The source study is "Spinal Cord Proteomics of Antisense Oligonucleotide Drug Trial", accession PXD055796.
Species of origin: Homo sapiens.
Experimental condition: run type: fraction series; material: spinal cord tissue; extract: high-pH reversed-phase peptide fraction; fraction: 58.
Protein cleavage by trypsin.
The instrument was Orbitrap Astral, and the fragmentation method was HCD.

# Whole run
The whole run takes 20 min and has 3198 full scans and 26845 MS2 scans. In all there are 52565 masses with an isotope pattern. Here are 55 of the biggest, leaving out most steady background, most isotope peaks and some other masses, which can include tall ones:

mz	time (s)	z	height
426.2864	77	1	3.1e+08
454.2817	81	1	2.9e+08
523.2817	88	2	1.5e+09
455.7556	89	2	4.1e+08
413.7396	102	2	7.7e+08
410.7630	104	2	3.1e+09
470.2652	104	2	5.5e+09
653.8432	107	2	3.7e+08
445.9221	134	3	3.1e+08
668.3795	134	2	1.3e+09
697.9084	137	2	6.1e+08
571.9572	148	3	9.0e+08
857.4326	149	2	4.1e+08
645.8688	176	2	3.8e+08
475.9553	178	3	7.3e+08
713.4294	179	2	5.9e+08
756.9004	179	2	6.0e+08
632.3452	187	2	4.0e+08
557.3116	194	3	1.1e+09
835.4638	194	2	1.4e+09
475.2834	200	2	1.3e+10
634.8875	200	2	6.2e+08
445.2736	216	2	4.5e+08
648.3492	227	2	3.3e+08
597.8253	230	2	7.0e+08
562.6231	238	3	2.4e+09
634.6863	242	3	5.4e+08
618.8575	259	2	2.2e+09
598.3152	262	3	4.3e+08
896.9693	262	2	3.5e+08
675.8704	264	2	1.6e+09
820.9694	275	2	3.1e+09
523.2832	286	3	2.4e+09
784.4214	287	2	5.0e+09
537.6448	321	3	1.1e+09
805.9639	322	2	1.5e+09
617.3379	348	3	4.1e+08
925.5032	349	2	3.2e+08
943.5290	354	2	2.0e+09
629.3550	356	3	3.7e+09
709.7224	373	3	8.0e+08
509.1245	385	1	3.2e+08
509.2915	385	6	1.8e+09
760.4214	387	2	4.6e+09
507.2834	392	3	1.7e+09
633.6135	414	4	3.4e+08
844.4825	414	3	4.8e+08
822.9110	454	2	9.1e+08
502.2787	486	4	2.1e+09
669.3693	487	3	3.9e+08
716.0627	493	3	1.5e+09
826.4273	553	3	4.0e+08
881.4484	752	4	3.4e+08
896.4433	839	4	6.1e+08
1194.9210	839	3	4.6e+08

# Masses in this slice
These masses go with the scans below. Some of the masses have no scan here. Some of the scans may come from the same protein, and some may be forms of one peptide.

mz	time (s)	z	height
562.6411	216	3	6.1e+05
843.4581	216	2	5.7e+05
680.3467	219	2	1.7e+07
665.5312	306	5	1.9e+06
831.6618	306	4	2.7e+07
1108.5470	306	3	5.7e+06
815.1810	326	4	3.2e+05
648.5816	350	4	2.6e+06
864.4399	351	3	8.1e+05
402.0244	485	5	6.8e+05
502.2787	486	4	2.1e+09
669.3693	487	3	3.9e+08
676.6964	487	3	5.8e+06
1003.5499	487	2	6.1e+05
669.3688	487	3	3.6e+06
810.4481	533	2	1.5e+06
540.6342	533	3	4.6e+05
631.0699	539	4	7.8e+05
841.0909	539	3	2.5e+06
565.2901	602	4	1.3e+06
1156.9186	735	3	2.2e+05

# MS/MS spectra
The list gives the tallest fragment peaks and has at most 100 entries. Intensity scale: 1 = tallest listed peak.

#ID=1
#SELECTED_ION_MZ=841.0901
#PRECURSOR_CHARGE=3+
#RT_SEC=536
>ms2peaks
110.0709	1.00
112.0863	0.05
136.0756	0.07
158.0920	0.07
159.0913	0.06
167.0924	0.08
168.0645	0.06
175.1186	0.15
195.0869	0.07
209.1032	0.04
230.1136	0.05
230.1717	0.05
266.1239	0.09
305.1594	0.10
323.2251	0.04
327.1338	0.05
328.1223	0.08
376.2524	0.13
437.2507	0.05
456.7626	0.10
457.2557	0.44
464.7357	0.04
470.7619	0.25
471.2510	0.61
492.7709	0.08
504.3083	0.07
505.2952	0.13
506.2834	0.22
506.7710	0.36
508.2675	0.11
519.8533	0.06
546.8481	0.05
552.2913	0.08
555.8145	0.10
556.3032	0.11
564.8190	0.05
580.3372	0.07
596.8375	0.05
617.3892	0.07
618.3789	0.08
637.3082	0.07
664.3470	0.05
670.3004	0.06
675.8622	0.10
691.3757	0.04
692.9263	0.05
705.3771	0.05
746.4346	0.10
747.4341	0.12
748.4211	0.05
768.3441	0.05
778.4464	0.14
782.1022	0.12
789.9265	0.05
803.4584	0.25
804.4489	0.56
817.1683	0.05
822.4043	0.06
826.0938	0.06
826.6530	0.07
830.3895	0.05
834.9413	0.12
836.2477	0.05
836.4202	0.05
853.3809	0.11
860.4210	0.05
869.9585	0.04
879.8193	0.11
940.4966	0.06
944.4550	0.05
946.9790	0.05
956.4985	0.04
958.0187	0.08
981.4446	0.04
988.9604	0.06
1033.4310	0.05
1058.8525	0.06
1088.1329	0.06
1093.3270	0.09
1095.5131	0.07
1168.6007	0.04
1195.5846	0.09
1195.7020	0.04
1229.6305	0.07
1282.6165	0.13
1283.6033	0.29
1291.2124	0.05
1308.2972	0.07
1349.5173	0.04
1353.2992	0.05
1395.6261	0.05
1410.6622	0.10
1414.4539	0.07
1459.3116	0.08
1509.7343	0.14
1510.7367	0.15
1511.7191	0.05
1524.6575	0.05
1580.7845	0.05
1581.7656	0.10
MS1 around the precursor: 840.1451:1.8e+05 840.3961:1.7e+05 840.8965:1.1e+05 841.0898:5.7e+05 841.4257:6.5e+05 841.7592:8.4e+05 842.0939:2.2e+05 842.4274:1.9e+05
Assigned peaks: y1 +R (175.1186), y3 +WF (508.2675), y4 +E (637.3082), y6 +SE (853.3809), y7 +Q (981.4446), y9 +TL (1195.5846), y10 +S (1282.6165), y11 +Q (1410.6622), y12 +V (1509.7343), y13 +A (1580.7845), b1 +[TMTpro]-A (376.2524), b2 +Q[Deamidated] (505.2952), b3 +L (618.3789), b4 +E (747.4341), b5 +G (804.4489), b6^2 +H (471.2510), b7^2 +A (506.7710), b8^2 +V (556.3032), b13^2 (834.9413), y1-NH3 (158.0920), y2-NH3 (305.1594), b11-H2O^2 (705.3771), b14-NH3^2 (869.9585), int(GH-CO) (167.0924), int(GH) (195.0869), int(HA) (209.1032), int(GHA) (266.1239), immonium H (110.0709), immonium R-NH3 (112.0863), immonium W (159.0913), y12 13C (1510.7367)
Sequence: [TMTpro]-AQ[Deamidated]LEGHAVQSTLQSEEWFR - very likely, 90%; else [TMTpro]-AQLEGHAVQ[Deamidated]STLQSEEWFR - long shot, 5%
The fragments leave the site open.
Source protein: Neurofilament heavy polypeptide (NEFH, P12036)

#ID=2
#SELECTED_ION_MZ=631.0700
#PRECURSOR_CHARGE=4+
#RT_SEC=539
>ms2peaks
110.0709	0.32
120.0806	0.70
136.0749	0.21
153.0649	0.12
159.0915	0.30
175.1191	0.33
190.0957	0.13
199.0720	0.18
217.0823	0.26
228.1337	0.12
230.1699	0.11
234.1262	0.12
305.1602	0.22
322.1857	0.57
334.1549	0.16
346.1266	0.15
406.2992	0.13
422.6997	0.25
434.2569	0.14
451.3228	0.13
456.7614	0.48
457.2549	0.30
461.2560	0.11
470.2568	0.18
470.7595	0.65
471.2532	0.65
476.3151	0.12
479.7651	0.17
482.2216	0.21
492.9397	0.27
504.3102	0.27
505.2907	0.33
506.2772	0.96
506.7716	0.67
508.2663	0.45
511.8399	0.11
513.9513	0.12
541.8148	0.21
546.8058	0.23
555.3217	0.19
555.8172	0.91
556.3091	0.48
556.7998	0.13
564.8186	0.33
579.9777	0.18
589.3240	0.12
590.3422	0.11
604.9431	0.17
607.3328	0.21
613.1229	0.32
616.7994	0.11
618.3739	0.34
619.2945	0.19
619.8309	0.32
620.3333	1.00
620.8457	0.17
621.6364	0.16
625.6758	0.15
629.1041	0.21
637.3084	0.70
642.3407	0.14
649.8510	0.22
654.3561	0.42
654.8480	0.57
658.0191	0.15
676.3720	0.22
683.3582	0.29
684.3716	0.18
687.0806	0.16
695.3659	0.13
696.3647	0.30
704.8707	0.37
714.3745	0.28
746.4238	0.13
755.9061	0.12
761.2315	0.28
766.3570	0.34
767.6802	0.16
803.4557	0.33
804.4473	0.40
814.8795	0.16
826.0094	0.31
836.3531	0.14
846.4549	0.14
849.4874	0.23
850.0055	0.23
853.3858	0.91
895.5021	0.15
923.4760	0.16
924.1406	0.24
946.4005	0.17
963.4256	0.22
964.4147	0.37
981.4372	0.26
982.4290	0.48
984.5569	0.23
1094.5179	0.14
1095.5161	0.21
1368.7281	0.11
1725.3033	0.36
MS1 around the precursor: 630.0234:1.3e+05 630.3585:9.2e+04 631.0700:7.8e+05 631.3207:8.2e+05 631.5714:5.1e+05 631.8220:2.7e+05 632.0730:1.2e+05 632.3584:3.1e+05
Same neutral mass as scan 1, at another charge and at about the same time. Shared peaks include scan 1's b6^2, b7^2, b8^2, y1, y3, y4, y6 and y7.
Assigned peaks: y1 +R (175.1191), y2 +F (322.1857), y3 +W (508.2663), y4 +E (637.3084), y5 +E (766.3570), y6 +S (853.3858), y7 +Q (981.4372), y8 +L (1094.5179), b2 +[TMTpro]-AQ[Deamidated] (505.2907), b3 +L (618.3739), b5 +EG (804.4473), b6^2 +H (471.2532), b7^2 +A (506.7716), b8^2 +V (556.3091), b9^2 +Q (620.3333), b11^2 +ST (714.3745), y2-NH3 (305.1602), y4-H2O (619.2945), y6-NH3 (836.3531), y7-H2O (963.4256), y7-NH3 (964.4147), y7-H2O^2 (482.2216), b6-H2O (923.4760), b10-H2O^2 (654.8480), int(SE-H2O) (199.0720), int(SE) (217.0823), int(VQ) (228.1337), int(WF) (334.1549), int(SEE) (346.1266), immonium H (110.0709), immonium F (120.0806), immonium W (159.0915)
Sequence: [TMTpro]-AQ[Deamidated]LEGHAVQSTLQSEEWFR - very likely, 85%; else [TMTpro]-AQLEGHAVQ[Deamidated]STLQSEEWFR - long shot, 5%
The fragments leave the site open.
Source protein: Neurofilament heavy polypeptide (NEFH, P12036)

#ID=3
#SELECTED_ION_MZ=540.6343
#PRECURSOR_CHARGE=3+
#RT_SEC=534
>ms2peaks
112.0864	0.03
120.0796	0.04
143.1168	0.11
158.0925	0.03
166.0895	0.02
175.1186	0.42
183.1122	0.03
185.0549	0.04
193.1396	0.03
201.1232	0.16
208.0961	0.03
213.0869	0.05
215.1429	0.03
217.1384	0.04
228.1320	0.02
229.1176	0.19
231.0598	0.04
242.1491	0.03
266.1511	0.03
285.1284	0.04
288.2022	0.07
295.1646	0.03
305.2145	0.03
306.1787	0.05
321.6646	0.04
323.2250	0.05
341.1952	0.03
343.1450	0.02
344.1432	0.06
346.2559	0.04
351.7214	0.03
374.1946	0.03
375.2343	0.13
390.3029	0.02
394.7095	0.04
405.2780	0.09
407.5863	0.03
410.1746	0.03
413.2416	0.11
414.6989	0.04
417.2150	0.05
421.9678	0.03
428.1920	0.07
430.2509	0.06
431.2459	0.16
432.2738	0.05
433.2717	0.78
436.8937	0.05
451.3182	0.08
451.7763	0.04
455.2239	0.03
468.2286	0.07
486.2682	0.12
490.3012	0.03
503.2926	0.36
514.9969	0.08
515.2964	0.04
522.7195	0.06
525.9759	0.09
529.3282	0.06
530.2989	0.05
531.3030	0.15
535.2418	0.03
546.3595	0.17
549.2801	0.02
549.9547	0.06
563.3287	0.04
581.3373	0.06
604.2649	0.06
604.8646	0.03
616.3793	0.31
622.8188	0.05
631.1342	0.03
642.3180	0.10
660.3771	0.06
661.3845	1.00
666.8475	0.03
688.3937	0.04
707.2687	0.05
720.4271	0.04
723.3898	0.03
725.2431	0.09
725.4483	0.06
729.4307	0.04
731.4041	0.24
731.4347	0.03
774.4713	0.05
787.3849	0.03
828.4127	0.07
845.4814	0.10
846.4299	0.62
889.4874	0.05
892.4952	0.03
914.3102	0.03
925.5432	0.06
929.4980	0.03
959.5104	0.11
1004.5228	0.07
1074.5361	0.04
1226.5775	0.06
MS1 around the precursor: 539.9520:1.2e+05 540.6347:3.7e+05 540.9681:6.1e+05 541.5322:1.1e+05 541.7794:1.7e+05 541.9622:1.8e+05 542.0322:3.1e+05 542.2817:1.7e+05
Assigned peaks: y1 +R (175.1186), y2 +I (288.2022), y3 +S (375.2343), y4 +Q (503.2926), y5 +L (616.3793), y6 +D (731.4041), y7 +D (846.4299), y8 +I (959.5104), y9 +D (1074.5361), b1 +[TMTpro]-Q (433.2717), b2 +L (546.3595), b3 +D (661.3845), b4 +I (774.4713), b5 +D (889.4874), b6 +D (1004.5228), y1-NH3 (158.0925), y4-NH3 (486.2682), y7-H2O (828.4127), b2-NH3 (529.3282), a1 (405.2780), int(SI-H2O) (183.1122), int(SI) (201.1232), int(LD) (229.1176), int(DD) (231.0598), int(LQ) (242.1491), int(DID) (344.1432), immonium R-NH3 (112.0864), whole tag (305.2145)
Sequence: [TMTpro]-QLDIDDLQSIR - near certain, 99%
Source protein: Carbonyl reductase [NADPH] 1 (CBR1, P16152) (or a close relative)

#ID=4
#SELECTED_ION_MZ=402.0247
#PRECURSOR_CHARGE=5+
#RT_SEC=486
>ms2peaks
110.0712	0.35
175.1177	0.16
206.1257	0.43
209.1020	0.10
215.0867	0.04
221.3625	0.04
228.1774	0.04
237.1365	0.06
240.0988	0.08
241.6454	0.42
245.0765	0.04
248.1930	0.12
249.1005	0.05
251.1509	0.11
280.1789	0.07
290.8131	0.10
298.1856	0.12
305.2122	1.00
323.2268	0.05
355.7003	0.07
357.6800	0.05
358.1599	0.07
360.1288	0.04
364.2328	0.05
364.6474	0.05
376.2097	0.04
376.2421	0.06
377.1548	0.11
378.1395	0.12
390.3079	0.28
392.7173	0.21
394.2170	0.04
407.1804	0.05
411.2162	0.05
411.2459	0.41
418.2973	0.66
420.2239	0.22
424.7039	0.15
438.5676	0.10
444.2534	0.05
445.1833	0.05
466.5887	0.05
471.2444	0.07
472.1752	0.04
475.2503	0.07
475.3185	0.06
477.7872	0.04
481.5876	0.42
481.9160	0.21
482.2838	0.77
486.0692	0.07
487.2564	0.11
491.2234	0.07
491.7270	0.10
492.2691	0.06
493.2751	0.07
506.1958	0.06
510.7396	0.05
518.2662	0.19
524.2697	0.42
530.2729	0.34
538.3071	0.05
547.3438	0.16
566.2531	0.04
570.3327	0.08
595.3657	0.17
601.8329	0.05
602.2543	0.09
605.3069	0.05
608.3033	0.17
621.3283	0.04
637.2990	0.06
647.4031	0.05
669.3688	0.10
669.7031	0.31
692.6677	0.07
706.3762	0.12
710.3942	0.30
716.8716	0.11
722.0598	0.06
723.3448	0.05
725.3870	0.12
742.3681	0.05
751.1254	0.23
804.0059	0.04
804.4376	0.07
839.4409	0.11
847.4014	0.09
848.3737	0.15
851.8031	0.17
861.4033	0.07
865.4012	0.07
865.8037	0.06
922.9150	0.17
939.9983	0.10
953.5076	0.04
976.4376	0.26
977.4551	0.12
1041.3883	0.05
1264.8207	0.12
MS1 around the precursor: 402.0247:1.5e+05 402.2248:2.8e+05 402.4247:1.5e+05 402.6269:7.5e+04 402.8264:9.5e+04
Assigned peaks: y1 +R (175.1177), y3 +HV (411.2459), y3^2 (206.1257), y4 +A (482.2838), y4^2 (241.6454), y5 +I (595.3657), y5^2 (298.1856), y6 +D (710.3942), y6^2 (355.7003), y7 +E (839.4409), y7^2 (420.2239), y10^2 +HLL (601.8329), y12^3 +QE (487.2564), y13^3 +E (530.2729), b1 +[TMTpro]-L (418.2973), b2 +E (547.3438), b4 +QE (804.4376), b9^2 (706.3762), y3-NH3 (394.2170), y7-H2O^2 (411.2162), a1 (390.3079), a3 (647.4031), parent^3 (669.3688), int(LED) (358.1599), int(HLL) (364.2328), int(LLED) (471.2444), int(EHLL) (493.2751), immonium H (110.0712), whole tag (305.2122)
Sequence: [TMTpro]-LEQEHLLEDIAHVR - near certain, 99%
Source protein: Neurofilament heavy polypeptide (NEFH, P12036)

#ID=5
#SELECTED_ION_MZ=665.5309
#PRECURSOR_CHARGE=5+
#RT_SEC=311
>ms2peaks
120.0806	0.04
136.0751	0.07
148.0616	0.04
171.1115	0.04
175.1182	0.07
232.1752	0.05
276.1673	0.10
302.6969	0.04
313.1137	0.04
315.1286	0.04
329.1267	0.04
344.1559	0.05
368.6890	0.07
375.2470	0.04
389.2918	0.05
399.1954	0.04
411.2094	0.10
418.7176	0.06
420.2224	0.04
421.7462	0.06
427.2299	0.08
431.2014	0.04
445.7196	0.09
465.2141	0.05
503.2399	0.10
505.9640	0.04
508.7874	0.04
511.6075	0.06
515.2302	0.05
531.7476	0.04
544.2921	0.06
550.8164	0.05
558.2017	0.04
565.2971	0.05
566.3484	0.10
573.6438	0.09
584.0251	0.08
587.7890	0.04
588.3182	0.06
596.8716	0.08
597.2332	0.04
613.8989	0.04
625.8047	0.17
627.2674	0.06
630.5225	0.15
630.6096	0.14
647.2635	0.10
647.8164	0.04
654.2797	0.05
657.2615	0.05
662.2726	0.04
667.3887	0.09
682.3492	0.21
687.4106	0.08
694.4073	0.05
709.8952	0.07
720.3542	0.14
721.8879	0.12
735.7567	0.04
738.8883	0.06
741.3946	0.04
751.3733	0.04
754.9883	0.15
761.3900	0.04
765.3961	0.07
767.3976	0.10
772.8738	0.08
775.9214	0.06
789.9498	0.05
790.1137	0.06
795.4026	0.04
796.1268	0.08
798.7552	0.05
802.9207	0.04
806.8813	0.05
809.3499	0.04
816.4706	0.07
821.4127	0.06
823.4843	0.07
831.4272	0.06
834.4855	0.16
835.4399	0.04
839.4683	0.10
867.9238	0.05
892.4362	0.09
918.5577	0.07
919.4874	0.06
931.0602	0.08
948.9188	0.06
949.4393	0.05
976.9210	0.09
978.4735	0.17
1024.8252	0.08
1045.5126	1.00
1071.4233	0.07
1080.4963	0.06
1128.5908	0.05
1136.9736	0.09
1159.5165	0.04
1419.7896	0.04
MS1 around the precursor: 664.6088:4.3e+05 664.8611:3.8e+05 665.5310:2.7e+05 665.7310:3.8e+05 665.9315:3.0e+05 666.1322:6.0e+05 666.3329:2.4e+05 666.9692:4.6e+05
Assigned peaks: y1 +R (175.1182), y2 +T (276.1673), b4^2 (418.7176), b8^2 (625.8047), b9^2 +L (682.3492), b10^2 +L (738.8883), b11^2 +G (767.3976), b12^2 +Q (831.4272)
Sequence: [TMTpro]-HHQEEVGELLGQIQGSGAAQAQM[Oxidation]QAETR - very likely, 90%
Source protein: Neurofilament heavy polypeptide (NEFH, P12036)

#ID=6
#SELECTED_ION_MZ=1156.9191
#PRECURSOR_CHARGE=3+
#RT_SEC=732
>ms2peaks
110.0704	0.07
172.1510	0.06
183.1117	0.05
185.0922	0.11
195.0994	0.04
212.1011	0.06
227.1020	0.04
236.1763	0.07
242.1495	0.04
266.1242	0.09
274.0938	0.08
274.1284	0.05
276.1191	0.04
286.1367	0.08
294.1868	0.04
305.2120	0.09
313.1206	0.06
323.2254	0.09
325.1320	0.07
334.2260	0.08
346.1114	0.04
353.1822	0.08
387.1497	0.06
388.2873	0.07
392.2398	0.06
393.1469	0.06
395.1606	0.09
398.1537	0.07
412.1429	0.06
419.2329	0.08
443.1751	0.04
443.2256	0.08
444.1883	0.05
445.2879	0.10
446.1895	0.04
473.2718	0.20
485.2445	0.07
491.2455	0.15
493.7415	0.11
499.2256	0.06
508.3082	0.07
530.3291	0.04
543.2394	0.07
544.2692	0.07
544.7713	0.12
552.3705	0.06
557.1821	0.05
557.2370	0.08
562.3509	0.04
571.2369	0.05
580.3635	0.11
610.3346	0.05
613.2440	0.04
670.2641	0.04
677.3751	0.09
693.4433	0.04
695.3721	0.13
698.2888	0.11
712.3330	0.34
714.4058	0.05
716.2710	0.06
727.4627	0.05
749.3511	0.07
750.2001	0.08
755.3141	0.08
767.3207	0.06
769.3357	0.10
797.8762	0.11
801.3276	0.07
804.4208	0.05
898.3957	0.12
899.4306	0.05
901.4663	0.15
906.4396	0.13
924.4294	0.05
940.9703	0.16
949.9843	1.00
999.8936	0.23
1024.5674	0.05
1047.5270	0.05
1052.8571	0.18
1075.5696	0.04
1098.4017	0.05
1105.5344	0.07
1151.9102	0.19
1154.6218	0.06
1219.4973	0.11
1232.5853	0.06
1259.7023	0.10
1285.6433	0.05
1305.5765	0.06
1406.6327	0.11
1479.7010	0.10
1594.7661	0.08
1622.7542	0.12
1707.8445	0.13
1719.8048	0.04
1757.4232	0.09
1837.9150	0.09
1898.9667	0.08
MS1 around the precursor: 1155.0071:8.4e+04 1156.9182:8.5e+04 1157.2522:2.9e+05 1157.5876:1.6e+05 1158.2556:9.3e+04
Assigned peaks: y2 +EK[TMTpro] (580.3635), y10^2 (695.3721), y14^2 (901.4663), y15 +P (1898.9667), y15^2 (949.9843), b2 +SP (185.0922), b4 +EE (443.1751), b6 +GA (571.2369), b8 +ET (801.3276), y2-H2O (562.3509), y6-NH3 (1024.5674), y15-H2O^2 (940.9703), a3 (286.1367), a6 (543.2394), int(EEGA) (387.1497), int(PEEGAE) (613.2440), immonium H (110.0704)
Sequence: SPEEGAETPVYLALLPPDAEGPHGQFVSEK[TMTpro] - very likely, 85%
Source protein: Carbonyl reductase [NADPH] 1 (CBR1, P16152)

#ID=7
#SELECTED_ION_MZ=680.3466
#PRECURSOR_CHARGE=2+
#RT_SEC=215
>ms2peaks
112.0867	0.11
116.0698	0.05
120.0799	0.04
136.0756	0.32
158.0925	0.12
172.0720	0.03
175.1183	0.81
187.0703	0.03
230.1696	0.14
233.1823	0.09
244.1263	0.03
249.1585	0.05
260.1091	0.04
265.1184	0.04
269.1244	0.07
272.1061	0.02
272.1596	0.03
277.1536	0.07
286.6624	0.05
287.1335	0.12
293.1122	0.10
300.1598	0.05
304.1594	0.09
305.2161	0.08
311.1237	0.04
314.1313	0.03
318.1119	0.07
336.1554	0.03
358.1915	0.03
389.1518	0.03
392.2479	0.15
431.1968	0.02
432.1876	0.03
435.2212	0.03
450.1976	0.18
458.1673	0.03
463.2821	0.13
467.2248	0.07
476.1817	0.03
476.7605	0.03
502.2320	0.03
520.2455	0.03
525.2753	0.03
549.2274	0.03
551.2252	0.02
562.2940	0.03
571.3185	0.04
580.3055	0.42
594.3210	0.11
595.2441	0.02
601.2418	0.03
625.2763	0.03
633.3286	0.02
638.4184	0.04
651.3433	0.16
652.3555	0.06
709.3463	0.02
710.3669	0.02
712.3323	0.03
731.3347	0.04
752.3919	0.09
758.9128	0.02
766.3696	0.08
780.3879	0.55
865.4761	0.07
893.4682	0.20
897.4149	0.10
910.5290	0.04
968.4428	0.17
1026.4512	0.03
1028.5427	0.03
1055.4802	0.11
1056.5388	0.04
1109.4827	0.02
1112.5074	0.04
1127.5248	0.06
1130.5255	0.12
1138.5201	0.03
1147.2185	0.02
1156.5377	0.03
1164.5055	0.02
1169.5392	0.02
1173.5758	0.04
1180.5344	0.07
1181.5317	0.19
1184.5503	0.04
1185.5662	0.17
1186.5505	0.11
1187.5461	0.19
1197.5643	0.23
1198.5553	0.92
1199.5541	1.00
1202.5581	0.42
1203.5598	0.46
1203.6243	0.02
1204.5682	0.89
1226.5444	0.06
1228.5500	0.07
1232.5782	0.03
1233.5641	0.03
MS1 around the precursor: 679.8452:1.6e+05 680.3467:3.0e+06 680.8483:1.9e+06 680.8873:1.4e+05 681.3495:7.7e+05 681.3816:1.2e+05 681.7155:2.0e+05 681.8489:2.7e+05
Assigned peaks: y1 +R (175.1183), y2 +E (304.1594), y3 +Y (467.2248), y4 +L (580.3055), y5 +E (709.3463), y6 +G (766.3696), y7 +M (897.4149), y8 +A (968.4428), b1 +[TMTpro]-S (392.2479), b2 +A (463.2821), b3 +M (594.3210), b4 +G (651.3433), b5 +E (780.3879), b6 +L (893.4682), b7 +Y (1056.5388), b8 +E (1185.5662), y1-NH3 (158.0925), y2-NH3 (287.1335), y3-NH3 (450.1976), y4-H2O (562.2940), b4-H2O (633.3286), a5 (752.3919), a6 (865.4761), a7 (1028.5427), int(MGE) (318.1119), int(MGEL) (431.1968), immonium R-NH3 (112.0867), immonium Y (136.0756)
Sequence: [TMTpro]-SAMGELYER - near certain, 99%
Source protein: Neurofilament heavy polypeptide (NEFH, P12036)

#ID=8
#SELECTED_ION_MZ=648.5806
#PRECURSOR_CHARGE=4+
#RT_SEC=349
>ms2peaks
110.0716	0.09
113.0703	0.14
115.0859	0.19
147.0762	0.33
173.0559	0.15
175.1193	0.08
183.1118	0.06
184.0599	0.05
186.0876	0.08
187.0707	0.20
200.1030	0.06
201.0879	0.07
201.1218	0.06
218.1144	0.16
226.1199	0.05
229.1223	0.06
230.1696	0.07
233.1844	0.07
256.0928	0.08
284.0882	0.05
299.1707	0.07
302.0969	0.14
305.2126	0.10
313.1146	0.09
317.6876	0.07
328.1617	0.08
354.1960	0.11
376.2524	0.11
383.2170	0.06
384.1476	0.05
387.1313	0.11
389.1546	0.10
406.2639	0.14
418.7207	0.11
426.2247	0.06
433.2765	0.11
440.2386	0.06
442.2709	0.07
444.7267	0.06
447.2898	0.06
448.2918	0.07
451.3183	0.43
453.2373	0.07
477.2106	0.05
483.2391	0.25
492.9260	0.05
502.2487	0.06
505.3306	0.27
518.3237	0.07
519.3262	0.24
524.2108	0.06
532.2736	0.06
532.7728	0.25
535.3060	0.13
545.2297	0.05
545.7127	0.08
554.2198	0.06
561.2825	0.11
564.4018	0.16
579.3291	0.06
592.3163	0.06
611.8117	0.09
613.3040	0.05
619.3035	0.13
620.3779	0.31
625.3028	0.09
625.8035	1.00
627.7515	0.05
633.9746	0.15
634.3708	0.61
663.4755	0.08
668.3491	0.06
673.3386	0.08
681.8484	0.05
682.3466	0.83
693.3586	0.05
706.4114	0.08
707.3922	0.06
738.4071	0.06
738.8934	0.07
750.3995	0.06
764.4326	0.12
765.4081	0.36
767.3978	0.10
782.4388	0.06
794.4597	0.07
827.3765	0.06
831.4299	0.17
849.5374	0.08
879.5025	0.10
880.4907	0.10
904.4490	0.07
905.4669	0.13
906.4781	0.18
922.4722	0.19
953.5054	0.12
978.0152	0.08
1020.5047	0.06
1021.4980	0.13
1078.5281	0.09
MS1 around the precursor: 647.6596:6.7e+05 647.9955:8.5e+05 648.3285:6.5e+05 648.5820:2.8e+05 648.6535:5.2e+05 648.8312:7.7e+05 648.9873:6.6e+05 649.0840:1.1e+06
Against scan 5, this peptide measures about 732.32 Da lighter. Recurring here: scan 5's b4^2, b8^2, b9^2, b10^2, b11^2 and b12^2.
Assigned peaks: y1 +Q (147.0762), y2 +A (218.1144), b1 +[TMTpro]-H (442.2709), b2 +H (579.3291), b3 +Q (707.3922), b3^2 (354.1960), b4^2 +E (418.7207), b5^2 +E (483.2391), b6^2 +V (532.7728), b7^2 +G (561.2825), b8^2 +E (625.8035), b9^2 +L (682.3466), b10^2 +L (738.8934), b10^3 (492.9260), b11^2 +G (767.3978), b12^2 +Q (831.4299), b13^3 +I (592.3163), y2-H2O (200.1030), y2-NH3 (201.0879), y3-H2O (328.1617), b9-H2O^2 (673.3386), int(LGQ) (299.1707), int(HQEE) (524.2108), immonium H (110.0716), whole tag (305.2126)
Sequence: [TMTpro]-HHQEEVGELLGQIQGSGAAQAQ - near certain, 99%
Source protein: Neurofilament heavy polypeptide (NEFH, P12036)

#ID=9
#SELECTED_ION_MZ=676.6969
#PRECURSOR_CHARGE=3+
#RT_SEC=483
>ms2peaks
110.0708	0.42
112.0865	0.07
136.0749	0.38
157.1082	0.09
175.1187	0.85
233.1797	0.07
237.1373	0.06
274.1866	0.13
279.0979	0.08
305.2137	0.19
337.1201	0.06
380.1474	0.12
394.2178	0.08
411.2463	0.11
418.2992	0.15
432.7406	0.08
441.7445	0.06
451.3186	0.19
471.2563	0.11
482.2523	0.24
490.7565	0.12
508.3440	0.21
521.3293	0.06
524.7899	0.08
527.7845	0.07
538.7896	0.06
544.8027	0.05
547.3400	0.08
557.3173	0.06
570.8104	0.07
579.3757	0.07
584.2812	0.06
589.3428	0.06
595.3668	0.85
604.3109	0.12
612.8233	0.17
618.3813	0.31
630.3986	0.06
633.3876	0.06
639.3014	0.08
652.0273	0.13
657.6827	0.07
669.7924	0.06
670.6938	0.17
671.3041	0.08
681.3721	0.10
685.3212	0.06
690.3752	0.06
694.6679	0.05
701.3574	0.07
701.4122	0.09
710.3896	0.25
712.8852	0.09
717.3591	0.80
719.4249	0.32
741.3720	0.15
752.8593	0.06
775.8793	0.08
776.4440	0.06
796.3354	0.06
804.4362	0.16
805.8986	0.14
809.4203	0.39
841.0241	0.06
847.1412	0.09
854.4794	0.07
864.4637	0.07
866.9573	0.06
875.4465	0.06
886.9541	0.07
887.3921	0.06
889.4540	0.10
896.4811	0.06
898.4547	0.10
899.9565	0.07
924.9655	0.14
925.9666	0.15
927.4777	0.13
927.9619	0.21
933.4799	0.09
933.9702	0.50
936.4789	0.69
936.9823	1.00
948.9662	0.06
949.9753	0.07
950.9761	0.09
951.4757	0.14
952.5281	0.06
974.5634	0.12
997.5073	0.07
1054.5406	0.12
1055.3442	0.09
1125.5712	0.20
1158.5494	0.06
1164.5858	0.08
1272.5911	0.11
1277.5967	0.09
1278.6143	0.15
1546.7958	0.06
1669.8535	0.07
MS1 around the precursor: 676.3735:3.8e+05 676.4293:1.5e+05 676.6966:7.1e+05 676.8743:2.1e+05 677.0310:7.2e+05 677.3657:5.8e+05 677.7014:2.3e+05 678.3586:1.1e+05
Assigned peaks: none
Sequence: no confident match

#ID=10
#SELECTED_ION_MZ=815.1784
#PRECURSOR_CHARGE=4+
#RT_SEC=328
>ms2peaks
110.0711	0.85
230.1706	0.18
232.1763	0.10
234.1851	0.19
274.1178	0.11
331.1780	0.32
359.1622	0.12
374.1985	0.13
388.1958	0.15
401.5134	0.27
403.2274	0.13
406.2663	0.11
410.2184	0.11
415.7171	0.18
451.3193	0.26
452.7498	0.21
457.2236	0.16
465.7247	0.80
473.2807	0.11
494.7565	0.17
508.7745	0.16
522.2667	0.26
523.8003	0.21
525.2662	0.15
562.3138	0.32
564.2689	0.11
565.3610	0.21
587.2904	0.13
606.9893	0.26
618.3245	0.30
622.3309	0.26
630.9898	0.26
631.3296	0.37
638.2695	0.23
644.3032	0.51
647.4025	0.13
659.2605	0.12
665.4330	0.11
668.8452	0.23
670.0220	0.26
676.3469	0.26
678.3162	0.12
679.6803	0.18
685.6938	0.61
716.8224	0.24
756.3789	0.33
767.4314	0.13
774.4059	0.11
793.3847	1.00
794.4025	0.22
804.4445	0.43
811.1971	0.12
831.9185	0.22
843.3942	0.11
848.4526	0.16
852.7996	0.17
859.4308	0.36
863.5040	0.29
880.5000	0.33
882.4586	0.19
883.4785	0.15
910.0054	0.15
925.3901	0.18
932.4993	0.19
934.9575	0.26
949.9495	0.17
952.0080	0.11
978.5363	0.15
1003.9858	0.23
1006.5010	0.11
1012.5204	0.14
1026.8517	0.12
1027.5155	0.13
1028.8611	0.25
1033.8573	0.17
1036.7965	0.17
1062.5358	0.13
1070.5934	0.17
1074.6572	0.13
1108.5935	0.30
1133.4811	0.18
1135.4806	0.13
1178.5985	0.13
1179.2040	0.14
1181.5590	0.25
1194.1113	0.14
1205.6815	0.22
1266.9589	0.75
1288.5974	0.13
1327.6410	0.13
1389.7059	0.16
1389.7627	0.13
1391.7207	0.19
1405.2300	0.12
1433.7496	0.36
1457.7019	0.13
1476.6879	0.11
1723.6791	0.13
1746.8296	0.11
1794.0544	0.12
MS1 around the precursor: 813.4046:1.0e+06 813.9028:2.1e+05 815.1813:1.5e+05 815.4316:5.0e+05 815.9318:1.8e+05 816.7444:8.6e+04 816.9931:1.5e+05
Assigned peaks: y1 +K[TMTpro] (451.3193), y2 +N (565.3610), y5 +ESV (880.5000), b4 (793.3847), b5^2 +H (465.7247), b6^2 +L (522.2667), b8^2 +EN[Deamidated] (644.3032), b11^3 +GNK[TMTpro] (630.9898), b12^2 +Y (1027.5155), y3-NH3 (647.4025), int(GNK[TMTpro]Y) (767.4314), immonium H (110.0711), b11^3 13C (631.3296)
Sequence: [TMTpro]-EETEHLEN[Deamidated]GNK[TMTpro]YPNLESVNK[TMTpro] - toss-up, 60%
Source protein: Erbin (ERBIN, Q96RT1), if the peptide is right

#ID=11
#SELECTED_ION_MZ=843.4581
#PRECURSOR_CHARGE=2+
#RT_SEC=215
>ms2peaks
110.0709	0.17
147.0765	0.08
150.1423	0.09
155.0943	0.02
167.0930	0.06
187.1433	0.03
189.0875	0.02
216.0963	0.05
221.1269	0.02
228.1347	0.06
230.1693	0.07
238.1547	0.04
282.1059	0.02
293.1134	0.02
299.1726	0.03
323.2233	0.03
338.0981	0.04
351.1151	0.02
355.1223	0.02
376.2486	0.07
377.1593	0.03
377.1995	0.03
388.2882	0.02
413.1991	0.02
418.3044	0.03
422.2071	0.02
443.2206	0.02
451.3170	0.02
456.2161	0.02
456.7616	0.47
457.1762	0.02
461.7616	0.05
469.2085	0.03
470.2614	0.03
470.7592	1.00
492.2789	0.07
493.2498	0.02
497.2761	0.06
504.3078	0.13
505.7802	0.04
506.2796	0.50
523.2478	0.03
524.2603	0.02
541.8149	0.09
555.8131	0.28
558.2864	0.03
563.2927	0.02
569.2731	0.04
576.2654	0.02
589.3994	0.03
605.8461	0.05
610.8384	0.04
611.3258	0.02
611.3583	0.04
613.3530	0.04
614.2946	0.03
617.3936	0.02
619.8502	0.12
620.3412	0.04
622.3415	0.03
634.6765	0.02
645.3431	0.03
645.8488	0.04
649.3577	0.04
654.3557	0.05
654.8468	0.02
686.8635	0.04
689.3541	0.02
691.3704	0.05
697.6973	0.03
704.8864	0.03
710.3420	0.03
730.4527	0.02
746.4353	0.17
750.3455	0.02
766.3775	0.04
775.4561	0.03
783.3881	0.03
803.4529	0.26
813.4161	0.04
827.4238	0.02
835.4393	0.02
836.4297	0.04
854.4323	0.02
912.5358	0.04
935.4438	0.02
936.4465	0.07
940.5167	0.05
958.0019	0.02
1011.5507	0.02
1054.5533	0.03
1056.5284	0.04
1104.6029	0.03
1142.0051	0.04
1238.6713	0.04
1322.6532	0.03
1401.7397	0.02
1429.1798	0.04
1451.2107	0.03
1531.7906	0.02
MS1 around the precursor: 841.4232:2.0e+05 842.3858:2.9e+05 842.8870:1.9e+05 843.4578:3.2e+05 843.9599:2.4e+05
Assigned peaks: y1 +Q (147.0765), b1 +[TMTpro]-A (376.2486), b2 +Q (504.3078), b3 +L (617.3936), b4 +E (746.4353), b5 +G (803.4529), b6 +H (940.5167), b6^2 (470.7592), b7 +A (1011.5507), b7^2 (506.2796), b8^2 +V (555.8131), b9 +Q (1238.6713), b9^2 (619.8502), y5-H2O (558.2864), b6-H2O^2 (461.7616), b7-H2O^2 (497.2761), b9-H2O^2 (610.8384), b9-NH3^2 (611.3258), b10-H2O^2 (654.3557), b10-NH3^2 (654.8468), b11-H2O^2 (704.8864), a3 (589.3994), a5 (775.4561), int(ST) (189.0875), int(QS) (216.0963), int(VQ) (228.1347), int(AVQ) (299.1726), immonium H (110.0709)
Sequence: [TMTpro]-AQLEGHAVQSTLQ - near certain, 99%
Source protein: Neurofilament heavy polypeptide (NEFH, P12036)

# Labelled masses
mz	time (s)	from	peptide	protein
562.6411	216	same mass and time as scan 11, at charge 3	[TMTpro]-AQLEGHAVQSTLQ	NEFH
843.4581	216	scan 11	[TMTpro]-AQLEGHAVQSTLQ	NEFH
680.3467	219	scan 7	[TMTpro]-SAMGELYER	NEFH
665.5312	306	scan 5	[TMTpro]-HHQEEVGELLGQIQGSGAAQAQM[Oxidation]QAETR	NEFH
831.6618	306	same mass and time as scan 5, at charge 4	[TMTpro]-HHQEEVGELLGQIQGSGAAQAQM[Oxidation]QAETR	NEFH
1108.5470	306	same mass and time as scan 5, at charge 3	[TMTpro]-HHQEEVGELLGQIQGSGAAQAQM[Oxidation]QAETR	NEFH
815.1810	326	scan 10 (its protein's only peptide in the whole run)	[TMTpro]-EETEHLEN[Deamidated]GNK[TMTpro]YPNLESVNK[TMTpro] (uncertain)	ERBIN, if the peptide is right (rests on one peptide)
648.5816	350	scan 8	[TMTpro]-HHQEEVGELLGQIQGSGAAQAQ	NEFH
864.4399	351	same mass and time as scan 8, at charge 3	[TMTpro]-HHQEEVGELLGQIQGSGAAQAQ	NEFH
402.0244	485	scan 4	[TMTpro]-LEQEHLLEDIAHVR	NEFH
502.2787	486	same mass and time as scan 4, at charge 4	[TMTpro]-LEQEHLLEDIAHVR	NEFH
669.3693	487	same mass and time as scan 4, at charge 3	[TMTpro]-LEQEHLLEDIAHVR	NEFH
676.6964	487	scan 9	unknown	-
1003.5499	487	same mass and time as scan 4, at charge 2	[TMTpro]-LEQEHLLEDIAHVR	NEFH
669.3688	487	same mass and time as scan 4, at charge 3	[TMTpro]-LEQEHLLEDIAHVR	NEFH
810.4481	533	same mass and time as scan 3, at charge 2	[TMTpro]-QLDIDDLQSIR	CBR1 (or a close relative)
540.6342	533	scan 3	[TMTpro]-QLDIDDLQSIR	CBR1 (or a close relative)
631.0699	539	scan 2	[TMTpro]-AQ[Deamidated]LEGHAVQSTLQSEEWFR (site uncertain)	NEFH
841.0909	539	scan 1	[TMTpro]-AQ[Deamidated]LEGHAVQSTLQSEEWFR (site uncertain)	NEFH
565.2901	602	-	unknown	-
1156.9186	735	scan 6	SPEEGAETPVYLALLPPDAEGPHGQFVSEK[TMTpro]	CBR1

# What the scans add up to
- Scans 1, 2, 4, 5, 7, 8 and 11: 6 peptides of Neurofilament heavy polypeptide (NEFH, P12036). These scans cover residues 140-148, 169-182, 233-260 and 276-294 of its 1020 residues.
- Scans 3 and 6: 2 peptides of Carbonyl reductase [NADPH] 1 (CBR1, P16152). These scans cover residues 61-71 and 243-272 of its 277 residues. 1 of the peptides could also come from a close relative.